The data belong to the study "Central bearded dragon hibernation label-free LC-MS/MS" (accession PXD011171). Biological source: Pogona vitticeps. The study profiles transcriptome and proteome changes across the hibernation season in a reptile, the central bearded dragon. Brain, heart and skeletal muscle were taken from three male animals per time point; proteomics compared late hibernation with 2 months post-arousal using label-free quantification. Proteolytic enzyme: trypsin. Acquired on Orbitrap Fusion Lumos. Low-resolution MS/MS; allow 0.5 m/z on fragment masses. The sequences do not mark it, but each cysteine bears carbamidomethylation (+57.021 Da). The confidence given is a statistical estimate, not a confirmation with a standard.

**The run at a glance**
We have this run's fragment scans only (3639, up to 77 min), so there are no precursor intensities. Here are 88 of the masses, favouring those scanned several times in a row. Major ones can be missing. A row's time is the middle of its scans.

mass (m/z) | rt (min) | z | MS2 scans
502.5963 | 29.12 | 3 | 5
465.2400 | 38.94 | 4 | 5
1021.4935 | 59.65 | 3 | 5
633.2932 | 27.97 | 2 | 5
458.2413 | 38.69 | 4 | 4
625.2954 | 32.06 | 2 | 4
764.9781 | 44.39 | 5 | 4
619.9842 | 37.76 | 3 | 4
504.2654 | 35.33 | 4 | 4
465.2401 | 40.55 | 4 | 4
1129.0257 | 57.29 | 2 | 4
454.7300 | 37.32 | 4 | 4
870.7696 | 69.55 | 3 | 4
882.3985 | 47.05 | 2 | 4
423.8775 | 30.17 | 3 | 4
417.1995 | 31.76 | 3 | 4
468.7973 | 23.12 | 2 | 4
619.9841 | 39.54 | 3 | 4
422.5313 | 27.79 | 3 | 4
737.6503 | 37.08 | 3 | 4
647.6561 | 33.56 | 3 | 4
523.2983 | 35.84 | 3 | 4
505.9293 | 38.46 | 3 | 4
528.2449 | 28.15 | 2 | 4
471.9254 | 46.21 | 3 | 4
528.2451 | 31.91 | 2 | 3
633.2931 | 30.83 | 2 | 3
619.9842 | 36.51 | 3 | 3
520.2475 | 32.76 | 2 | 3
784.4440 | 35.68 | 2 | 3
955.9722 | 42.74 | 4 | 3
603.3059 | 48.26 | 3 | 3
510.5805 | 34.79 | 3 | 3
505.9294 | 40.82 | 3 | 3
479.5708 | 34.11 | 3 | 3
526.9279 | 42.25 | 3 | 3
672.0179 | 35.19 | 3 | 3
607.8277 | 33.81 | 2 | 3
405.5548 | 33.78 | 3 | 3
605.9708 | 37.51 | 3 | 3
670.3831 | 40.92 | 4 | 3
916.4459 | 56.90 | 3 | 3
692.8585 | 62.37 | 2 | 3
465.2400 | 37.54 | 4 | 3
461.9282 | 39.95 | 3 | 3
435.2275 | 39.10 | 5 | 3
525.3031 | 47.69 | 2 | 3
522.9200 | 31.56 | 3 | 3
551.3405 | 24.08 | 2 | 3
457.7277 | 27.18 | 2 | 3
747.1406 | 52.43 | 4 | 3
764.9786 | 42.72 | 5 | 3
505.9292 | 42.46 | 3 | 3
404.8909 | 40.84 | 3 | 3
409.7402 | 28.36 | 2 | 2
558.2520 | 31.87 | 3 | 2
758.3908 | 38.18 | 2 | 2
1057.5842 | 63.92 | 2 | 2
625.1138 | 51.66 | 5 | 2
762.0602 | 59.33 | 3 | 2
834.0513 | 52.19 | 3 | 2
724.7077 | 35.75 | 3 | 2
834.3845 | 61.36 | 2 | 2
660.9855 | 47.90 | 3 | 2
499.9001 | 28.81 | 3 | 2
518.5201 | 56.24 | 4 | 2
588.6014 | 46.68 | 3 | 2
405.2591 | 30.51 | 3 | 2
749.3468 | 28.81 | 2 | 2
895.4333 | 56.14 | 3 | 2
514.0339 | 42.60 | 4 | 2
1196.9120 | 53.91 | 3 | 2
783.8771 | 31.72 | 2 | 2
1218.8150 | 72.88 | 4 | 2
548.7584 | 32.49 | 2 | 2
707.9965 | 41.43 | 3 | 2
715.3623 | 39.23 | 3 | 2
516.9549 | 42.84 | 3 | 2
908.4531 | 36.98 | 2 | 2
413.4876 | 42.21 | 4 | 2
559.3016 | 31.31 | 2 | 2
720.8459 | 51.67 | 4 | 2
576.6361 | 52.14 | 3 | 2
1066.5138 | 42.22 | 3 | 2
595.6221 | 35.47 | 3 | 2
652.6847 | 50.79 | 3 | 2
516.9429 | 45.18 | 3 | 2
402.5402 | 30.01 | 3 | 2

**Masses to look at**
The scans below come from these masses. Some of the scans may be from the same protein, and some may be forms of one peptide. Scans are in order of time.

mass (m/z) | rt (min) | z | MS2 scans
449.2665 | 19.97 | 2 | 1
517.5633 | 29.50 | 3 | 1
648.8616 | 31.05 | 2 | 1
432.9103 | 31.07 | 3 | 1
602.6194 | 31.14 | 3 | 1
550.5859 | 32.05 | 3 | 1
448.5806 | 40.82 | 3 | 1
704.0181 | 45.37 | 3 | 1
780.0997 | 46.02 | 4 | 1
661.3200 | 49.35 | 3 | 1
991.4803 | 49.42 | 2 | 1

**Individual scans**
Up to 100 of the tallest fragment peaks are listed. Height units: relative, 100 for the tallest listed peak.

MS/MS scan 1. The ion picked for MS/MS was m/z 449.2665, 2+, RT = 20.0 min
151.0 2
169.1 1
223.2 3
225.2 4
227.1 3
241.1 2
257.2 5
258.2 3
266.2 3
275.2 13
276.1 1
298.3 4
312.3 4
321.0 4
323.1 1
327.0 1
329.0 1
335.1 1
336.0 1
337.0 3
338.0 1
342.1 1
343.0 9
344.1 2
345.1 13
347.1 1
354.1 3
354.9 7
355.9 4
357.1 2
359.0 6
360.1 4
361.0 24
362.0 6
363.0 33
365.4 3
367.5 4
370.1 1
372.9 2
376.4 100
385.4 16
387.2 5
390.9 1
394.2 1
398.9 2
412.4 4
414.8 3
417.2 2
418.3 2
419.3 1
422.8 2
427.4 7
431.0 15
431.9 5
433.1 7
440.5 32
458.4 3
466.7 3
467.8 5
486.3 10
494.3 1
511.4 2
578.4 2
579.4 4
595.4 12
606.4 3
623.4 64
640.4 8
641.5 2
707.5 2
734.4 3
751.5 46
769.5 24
Sequence: TREVHKK (confident, 99%)
Identified fragments: 376.4 -> b6++, 623.4 -> b5, 751.5 -> b6, 440.5 -> precursor-H2O++, 275.2 -> y2, 595.4 -> a5, 486.3 -> b4, 640.4 -> y5, 387.2 -> b3, 257.2 -> y2-H2O, 412.4 -> y3, 734.4 -> b6-NH3, 606.4 -> b5-NH3, 241.1 -> b2-NH3, 641.5 -> y5 iso1

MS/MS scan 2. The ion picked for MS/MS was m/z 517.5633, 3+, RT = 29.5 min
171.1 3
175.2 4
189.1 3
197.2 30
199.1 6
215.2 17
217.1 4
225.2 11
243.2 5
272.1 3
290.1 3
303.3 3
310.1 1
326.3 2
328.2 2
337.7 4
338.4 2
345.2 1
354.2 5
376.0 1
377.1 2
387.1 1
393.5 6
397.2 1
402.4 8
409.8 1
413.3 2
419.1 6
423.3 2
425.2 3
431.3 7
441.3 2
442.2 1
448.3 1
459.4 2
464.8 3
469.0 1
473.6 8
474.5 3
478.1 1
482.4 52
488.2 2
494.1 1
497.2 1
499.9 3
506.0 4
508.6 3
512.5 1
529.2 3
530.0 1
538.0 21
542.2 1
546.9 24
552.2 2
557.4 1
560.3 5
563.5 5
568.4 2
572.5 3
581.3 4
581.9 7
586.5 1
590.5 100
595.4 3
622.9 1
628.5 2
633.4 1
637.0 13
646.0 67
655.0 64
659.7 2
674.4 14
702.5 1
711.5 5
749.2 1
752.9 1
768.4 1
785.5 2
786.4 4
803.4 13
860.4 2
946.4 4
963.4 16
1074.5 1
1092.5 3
Sequence: ELESECENEQKR (confident, 99%)
Identified fragments: 590.5 -> y9++, 646.0 -> y10-H2O++, 655.0 -> y10++, 482.4 -> y7++, 546.9 -> y8++, 538.0 -> y8-H2O++, 215.2 -> a2, 963.4 -> y7, 674.4 -> y5, 803.4 -> y6, 225.2 -> b2-H2O, 402.4 -> y6++, 473.6 -> y7-H2O++ or y7-NH3++, 431.3 -> y3, 711.5 -> y11++, 243.2 -> b2, 560.3 -> y4, 354.2 -> b3-H2O, 581.3 -> y9-H2O++, 175.2 -> y1, 337.7 -> y5++, 946.4 -> y7-NH3, 786.4 -> y6-NH3, 303.3 -> y2, 1092.5 -> y8, 441.3 -> b4-H2O

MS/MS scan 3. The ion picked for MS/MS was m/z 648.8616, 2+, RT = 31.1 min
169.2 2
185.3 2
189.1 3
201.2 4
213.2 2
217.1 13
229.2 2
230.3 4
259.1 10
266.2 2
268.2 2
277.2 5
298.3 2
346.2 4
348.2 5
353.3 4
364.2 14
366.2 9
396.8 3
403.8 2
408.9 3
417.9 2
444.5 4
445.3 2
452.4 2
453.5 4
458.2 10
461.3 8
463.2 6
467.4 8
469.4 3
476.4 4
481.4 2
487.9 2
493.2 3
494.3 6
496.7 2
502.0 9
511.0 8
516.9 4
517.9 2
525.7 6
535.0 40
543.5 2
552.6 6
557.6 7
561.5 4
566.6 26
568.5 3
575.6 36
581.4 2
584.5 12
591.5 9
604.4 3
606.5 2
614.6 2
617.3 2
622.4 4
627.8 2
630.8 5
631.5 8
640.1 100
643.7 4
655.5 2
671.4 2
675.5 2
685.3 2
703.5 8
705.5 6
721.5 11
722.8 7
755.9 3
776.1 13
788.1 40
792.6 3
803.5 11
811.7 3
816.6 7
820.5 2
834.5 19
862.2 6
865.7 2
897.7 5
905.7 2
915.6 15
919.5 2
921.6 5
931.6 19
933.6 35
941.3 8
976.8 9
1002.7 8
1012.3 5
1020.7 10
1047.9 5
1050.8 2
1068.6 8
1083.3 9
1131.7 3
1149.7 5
Sequence: EVHKKVIVSEE (confident, 99%)
Identified fragments: 640.1 -> precursor-H2O++, 535.0 -> y9++, 575.6 -> b10++ or y10-H2O++, 933.6 -> b8, 834.5 -> b7, 931.6 -> y8, 915.6 -> b8-H2O, 364.2 -> y3, 584.5 -> y10++, 803.5 -> y7, 721.5 -> b6, 259.1 -> y2-H2O, 1020.7 -> b9, 366.2 -> b3, 1068.6 -> y9, 703.5 -> b6-H2O, 511.0 -> b9++, 1002.7 -> b9-H2O, 816.6 -> b7-H2O, 463.2 -> y4, 494.3 -> b4, 277.2 -> y2, 348.2 -> b3-H2O, 476.4 -> b4-H2O, 622.4 -> b5, 346.2 -> y3-H2O, 201.2 -> a2, 1131.7 -> b10-H2O, 604.4 -> b5-H2O, 675.5 -> y6

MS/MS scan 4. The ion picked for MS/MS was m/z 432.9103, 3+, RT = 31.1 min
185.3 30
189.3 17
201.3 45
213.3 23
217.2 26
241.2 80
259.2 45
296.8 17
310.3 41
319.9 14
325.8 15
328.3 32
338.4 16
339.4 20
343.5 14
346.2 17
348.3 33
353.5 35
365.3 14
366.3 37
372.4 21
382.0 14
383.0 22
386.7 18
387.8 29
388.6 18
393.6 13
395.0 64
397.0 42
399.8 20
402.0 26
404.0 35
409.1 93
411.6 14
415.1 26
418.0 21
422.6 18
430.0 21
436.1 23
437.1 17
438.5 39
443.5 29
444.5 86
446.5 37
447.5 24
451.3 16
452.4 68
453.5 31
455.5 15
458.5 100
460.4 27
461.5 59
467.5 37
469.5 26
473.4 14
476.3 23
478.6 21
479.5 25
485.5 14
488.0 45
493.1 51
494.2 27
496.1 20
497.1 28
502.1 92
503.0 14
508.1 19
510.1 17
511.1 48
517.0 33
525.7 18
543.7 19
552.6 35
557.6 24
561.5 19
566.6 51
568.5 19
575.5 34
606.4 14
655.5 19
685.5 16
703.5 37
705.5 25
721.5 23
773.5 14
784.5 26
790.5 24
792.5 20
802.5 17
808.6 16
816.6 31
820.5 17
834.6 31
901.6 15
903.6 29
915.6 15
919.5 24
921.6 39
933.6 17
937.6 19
Same neutral mass as scan 3, at another charge and at about the same time. The peaks in common include scan 3's b3, b6, b7, b8 and b9++.
Sequence: EVHKKVIVSEE (fairly confident, 95%)
Identified fragments: 511.1 -> b9++, 201.3 -> a2, 467.5 -> b8++, 366.3 -> b3, 575.5 -> b10++, 834.6 -> b7, 721.5 -> b6, 418.0 -> b7++, 933.6 -> b8

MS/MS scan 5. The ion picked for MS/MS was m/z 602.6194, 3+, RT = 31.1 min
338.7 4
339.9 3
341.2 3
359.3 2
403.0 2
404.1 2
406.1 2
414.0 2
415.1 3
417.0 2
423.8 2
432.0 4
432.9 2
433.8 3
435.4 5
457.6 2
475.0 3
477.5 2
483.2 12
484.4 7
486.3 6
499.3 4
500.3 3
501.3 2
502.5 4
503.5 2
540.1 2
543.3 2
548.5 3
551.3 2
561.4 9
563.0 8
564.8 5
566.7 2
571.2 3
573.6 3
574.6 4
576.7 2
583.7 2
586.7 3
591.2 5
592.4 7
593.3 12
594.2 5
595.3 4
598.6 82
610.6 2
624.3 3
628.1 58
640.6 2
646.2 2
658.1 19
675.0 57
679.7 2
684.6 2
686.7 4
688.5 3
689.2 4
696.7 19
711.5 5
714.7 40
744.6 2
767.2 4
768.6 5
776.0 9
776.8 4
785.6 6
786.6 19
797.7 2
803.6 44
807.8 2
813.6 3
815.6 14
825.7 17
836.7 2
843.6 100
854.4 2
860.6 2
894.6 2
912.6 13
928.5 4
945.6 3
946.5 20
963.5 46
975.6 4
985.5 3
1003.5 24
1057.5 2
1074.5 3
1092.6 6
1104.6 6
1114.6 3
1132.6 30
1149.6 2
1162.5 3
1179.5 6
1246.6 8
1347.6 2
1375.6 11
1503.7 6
Compared with scan 2, the neutral mass is about 255.17 Da heavier. Shared peaks include that scan's y6, y7, y8 and y11++.
Sequence: VRELESECENEQKR (confident, 99%)
Identified fragments: 843.6 -> b7, 963.5 -> y7, 803.6 -> y6, 714.7 -> b6, 1132.6 -> b9, 1003.5 -> b8, 946.5 -> y7-NH3, 1375.6 -> b11, 776.0 -> y12++, 1246.6 -> b10, 1092.6 -> y8, 1179.5 -> y9, 1503.7 -> b12, 711.5 -> y11++, 502.5 -> b8++, 1074.5 -> y8-H2O, 688.5 -> b11++, 985.5 -> b8-H2O, 1114.6 -> b9-H2O

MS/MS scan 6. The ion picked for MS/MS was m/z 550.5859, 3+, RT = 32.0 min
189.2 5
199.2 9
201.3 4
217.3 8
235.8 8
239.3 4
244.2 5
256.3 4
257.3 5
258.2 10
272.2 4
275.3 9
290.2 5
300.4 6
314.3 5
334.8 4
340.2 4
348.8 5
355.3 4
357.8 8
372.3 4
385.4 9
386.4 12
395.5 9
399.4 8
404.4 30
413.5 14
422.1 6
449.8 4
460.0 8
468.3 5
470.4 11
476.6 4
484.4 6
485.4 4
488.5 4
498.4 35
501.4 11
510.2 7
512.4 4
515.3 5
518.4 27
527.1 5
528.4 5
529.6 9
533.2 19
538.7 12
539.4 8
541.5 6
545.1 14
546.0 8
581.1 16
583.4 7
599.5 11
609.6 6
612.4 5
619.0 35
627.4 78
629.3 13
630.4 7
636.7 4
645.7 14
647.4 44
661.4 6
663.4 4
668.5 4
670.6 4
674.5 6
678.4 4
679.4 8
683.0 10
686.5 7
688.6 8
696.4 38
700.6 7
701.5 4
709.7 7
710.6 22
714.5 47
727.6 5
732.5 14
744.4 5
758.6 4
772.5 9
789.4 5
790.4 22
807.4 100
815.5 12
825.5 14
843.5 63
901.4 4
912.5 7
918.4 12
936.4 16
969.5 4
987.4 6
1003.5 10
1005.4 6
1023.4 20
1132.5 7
Against scan 5, this peptide measures about 156.10 Da lighter. The peaks in common include scan 5's b6, b7, b8, b9 and b11++. Shifted by that mass: scan 5's y6 to 647.4 (y5 here), y7 to 807.4 (y6 here), y8 to 936.4 (y7 here), y9 to 1023.4 (y8 here).
Sequence: VRELESECENEQK (confident, 99%)
Identified fragments: 807.4 -> y6, 627.4 -> b5, 843.5 -> b7, 714.5 -> b6, 647.4 -> y5, 696.4 -> b6-H2O, 498.4 -> b4, 404.4 -> y6++ or y3, 518.4 -> y4, 790.4 -> y6-NH3, 1023.4 -> y8, 936.4 -> y7, 413.5 -> b7-H2O++, 825.5 -> b7-H2O, 629.3 -> y5-H2O, 386.4 -> y3-H2O, 918.4 -> y7-H2O, 599.5 -> a5, 501.4 -> y4-NH3, 470.4 -> a4, 1003.5 -> b8, 258.2 -> y2-NH3, 275.3 -> y2, 385.4 -> b3, 688.6 -> b11++, 357.8 -> b6++, 460.0 -> y7-H2O++, 1132.5 -> b9, 257.3 -> y2-H2O, 239.3 -> b2-NH3, 512.4 -> y8++, 256.3 -> b2

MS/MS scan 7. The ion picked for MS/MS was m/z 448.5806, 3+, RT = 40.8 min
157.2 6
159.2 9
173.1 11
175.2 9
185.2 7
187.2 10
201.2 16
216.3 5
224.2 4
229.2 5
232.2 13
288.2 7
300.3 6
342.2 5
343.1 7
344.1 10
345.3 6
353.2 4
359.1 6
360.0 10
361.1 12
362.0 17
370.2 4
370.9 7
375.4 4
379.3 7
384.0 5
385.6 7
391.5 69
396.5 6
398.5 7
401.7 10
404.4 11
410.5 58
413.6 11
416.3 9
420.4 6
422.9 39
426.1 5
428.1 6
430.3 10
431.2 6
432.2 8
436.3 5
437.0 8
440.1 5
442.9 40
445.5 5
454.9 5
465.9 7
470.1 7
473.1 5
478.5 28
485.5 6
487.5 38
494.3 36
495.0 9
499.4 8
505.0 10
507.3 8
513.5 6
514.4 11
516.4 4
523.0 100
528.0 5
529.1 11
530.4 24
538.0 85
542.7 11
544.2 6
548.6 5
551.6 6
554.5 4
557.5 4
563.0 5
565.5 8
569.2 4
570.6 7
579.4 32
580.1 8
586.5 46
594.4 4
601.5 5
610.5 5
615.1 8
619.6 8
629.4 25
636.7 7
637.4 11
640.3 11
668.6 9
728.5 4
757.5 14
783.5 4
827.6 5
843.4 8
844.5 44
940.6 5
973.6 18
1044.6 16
Sequence: ADIAESQVNKLR (confident, 99%)
Identified fragments: 523.0 -> y9++, 844.5 -> y7, 442.9 -> precursor-H2O+++, 422.9 -> y7++, 487.5 -> y8++, 579.4 -> y10++, 478.5 -> y8-H2O++, 629.4 -> y5, 530.4 -> y4, 973.6 -> y8, 1044.6 -> y9, 757.5 -> y6, 529.1 -> b10++, 187.2 -> b2, 175.2 -> y1, 416.3 -> y3, 159.2 -> a2, 379.3 -> y6++, 288.2 -> y2, 300.3 -> b3, 157.2 -> y1-H2O, 353.2 -> b4-H2O

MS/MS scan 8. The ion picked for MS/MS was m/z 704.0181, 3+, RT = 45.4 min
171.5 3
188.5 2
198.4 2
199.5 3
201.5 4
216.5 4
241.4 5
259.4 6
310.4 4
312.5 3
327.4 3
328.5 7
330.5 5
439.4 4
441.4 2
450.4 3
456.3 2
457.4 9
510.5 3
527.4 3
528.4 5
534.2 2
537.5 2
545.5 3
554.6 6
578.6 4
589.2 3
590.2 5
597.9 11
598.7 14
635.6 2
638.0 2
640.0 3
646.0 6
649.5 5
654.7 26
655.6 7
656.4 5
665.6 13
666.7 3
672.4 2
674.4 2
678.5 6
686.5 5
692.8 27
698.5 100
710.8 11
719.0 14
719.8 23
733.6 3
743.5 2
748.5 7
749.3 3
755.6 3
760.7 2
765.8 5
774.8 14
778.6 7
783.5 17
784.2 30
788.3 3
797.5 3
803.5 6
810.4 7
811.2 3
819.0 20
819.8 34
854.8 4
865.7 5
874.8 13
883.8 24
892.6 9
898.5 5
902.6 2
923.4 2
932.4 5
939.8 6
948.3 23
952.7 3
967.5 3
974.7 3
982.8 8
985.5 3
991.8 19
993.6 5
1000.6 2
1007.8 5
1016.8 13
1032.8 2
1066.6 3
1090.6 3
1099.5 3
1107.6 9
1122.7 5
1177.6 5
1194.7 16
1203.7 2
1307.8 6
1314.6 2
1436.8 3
Sequence: QSEEAEELSNTNLSKFRK (confident, 99%)
Identified fragments: 654.7 -> y11++, 883.8 -> y15++, 948.3 -> y16++, 819.0 -> y14++, 991.8 -> y17++, 783.5 -> y13++, 1194.7 -> y10, 774.8 -> y13-H2O++ or y13-NH3++, 719.0 -> y12++, 665.6 -> y5, 597.9 -> y10++, 892.6 -> y7, 1107.6 -> y9, 778.6 -> y6, 803.5 -> b7, 1307.8 -> y11, 993.6 -> y8, 898.5 -> b8-H2O, 450.4 -> y3, 1436.8 -> y12, 666.7 -> y5 iso1, 674.4 -> b6

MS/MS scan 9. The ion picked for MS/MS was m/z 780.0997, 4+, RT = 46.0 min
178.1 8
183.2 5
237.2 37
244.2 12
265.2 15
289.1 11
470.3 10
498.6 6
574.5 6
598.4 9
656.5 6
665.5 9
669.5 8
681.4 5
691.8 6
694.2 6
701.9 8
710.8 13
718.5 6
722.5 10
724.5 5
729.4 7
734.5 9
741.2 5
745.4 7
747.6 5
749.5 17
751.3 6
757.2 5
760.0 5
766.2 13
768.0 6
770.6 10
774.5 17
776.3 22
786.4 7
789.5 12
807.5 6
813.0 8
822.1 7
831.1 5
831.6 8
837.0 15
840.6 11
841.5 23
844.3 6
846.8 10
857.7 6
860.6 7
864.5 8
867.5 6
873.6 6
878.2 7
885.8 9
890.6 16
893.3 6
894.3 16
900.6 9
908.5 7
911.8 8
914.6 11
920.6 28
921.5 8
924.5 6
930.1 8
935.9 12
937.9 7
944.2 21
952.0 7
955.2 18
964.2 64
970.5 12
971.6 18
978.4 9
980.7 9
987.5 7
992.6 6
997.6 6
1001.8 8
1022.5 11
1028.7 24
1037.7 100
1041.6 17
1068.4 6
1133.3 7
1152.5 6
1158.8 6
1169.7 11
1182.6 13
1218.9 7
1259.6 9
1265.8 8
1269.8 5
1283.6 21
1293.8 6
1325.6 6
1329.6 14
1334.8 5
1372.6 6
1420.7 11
Sequence: CQSGFTTAEGHGEGQIQCQAEGWKPEPK (confident, 99%)
Identified fragments: 841.5 -> y7, 971.6 -> y17++, 1041.6 -> y9, 774.5 -> b15++, 1329.6 -> y11, 710.8 -> b14++, 244.2 -> y2, 970.5 -> y8, 289.1 -> b2, 1169.7 -> y10, 470.3 -> y4, 846.8 -> y23+++, 598.4 -> y5, 665.5 -> y11++, 729.4 -> y12++, 1068.4 -> y19++, 1152.5 -> y10-NH3, 1269.8 -> y23++

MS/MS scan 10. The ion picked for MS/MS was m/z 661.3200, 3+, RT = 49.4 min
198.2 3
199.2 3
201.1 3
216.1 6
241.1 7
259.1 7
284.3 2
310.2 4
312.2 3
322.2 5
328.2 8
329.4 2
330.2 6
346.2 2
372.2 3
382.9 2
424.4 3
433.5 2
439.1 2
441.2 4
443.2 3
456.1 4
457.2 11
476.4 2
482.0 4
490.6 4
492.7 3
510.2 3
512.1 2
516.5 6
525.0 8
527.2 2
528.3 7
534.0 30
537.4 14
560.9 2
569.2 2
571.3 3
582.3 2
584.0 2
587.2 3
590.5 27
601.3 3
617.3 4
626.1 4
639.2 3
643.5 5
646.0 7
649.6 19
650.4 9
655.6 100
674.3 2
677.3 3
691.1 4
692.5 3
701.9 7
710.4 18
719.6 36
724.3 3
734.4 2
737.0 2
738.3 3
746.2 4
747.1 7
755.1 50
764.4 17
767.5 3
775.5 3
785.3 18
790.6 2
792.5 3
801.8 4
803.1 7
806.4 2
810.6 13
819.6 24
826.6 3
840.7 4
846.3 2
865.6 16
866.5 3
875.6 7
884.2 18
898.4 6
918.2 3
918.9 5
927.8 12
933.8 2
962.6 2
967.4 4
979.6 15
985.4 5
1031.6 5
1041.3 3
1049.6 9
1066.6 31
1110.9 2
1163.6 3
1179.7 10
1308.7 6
Against scan 8, the neutral mass is about 128.09 Da lighter. Shared peaks include that scan's b6. Shifted by that mass: scan 8's y3 to 322.2 (y2 here), y5 to 537.4 (y4 here), y6 to 650.4 (y5 here), y7 to 764.4 (y6 here), y8 to 865.6 (y7 here).
Sequence: QSEEAEELSNTNLSKFR (confident, 99%)
Identified fragments: 655.6 -> precursor-H2O+++, 755.1 -> y13++, 719.6 -> y12++, 1066.6 -> y9, 534.0 -> y9++, 590.5 -> y10++, 819.6 -> y14++, 785.3 -> b7-H2O, 884.2 -> y15++, 710.4 -> y12-H2O++, 764.4 -> y6, 865.6 -> y7, 979.6 -> y8, 537.4 -> y4, 810.6 -> y14-H2O++, 927.8 -> y16++, 457.2 -> b4-NH3, 1179.7 -> y10, 650.4 -> y5, 1049.6 -> y9-NH3, 328.2 -> b3-NH3, 898.4 -> b8-H2O, 1308.7 -> y11, 216.1 -> b2, 322.2 -> y2, 985.4 -> b9-H2O, 866.5 -> y7 iso1, 674.3 -> b6

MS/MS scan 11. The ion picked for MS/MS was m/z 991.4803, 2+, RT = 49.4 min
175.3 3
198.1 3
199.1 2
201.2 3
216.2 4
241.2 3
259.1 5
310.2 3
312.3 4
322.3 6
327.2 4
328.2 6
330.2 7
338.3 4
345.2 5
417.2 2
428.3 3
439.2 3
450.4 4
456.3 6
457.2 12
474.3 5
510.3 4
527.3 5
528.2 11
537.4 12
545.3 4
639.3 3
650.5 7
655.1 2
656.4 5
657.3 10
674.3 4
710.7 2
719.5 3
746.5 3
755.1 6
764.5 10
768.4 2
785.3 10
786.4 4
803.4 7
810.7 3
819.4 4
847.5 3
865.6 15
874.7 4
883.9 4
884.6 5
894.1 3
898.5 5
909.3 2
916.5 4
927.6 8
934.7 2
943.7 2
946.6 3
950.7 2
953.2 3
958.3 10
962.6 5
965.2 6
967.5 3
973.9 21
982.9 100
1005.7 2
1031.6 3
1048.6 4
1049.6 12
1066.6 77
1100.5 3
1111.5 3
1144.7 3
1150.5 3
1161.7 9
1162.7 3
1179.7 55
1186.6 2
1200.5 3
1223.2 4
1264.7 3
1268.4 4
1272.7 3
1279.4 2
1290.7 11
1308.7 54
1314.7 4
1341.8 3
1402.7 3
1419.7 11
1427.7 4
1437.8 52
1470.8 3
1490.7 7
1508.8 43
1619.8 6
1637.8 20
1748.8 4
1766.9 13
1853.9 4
The same neutral mass as scan 10, in a different charge state and at about the same time. Recurring here: scan 10's y5, y6, y7, y9, y10, y11, y12++ and y16++.
Sequence: QSEEAEELSNTNLSKFR (confident, 99%)
Identified fragments: 982.9 -> precursor-H2O++, 1066.6 -> y9, 1179.7 -> y10, 1308.7 -> y11, 1437.8 -> y12, 1508.8 -> y13, 1637.8 -> y14, 865.6 -> y7, 1766.9 -> y15, 537.4 -> y4, 1049.6 -> y9-NH3, 457.2 -> b4-NH3, 1419.7 -> y12-H2O, 1290.7 -> y11-H2O, 528.2 -> b5-NH3, 657.3 -> b6-NH3, 764.5 -> y6, 785.3 -> b7-H2O, 1161.7 -> y10-H2O, 927.6 -> y16++, 1490.7 -> y13-H2O, 803.4 -> b7, 650.5 -> y5, 322.3 -> y2, 328.2 -> b3-NH3, 1619.8 -> y14-H2O, 456.3 -> b4-H2O, 962.6 -> y8-NH3, 474.3 -> b4, 656.4 -> b6-H2O, 898.5 -> b8-H2O, 527.3 -> b5-H2O, 345.2 -> b3, 1048.6 -> y9-H2O, 450.4 -> y3, 674.3 -> b6, 545.3 -> b5, 1853.9 -> y16, 327.2 -> b3-H2O, 916.5 -> b8, 1748.8 -> y15-H2O, 216.2 -> b2, 1427.7 -> b13-H2O, 1314.7 -> b12-H2O, 1200.5 -> b11-H2O, 175.3 -> y1, 719.5 -> y12++, 198.1 -> b2-H2O, 746.5 -> y6-H2O, 1100.5 -> b10-NH3, 847.5 -> y7-H2O

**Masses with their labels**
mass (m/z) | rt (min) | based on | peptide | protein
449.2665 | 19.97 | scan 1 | TREVHKK | Myosin-4-like (A0A6J0SZ37)
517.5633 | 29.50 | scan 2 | ELESECENEQKR | Myosin-4-like (A0A6J0SZ37)
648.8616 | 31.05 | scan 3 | EVHKKVIVSEE | Myosin-4-like (A0A6J0SZ37)
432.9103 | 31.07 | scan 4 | EVHKKVIVSEE | Myosin-4-like (A0A6J0SZ37)
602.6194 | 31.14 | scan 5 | VRELESECENEQKR | Myosin-4-like (A0A6J0SZ37)
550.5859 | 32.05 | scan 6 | VRELESECENEQK | Myosin-4-like (A0A6J0SZ37)
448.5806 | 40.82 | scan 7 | ADIAESQVNKLR | Myosin-4-like (A0A6J0SZ37)
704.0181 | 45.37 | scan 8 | QSEEAEELSNTNLSKFRK | Myosin-4-like (A0A6J0SZ37)
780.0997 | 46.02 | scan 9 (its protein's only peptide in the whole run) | CQSGFTTAEGHGEGQIQCQAEGWKPEPK | CFH (rests on one peptide)
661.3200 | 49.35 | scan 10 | QSEEAEELSNTNLSKFR | Myosin-4-like (A0A6J0SZ37)
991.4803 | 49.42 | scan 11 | QSEEAEELSNTNLSKFR | Myosin-4-like (A0A6J0SZ37)

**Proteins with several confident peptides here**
- Scans 1, 2, 3, 4, 5, 6, 7, 8, 10 and 11: 8 peptides of Myosin-4-like (LOC110075078, A0A6J0SZ37). These scans cover residues 1822-1835, 1884-1901, 1913-1924 and 1927-1939 of its 1939 residues.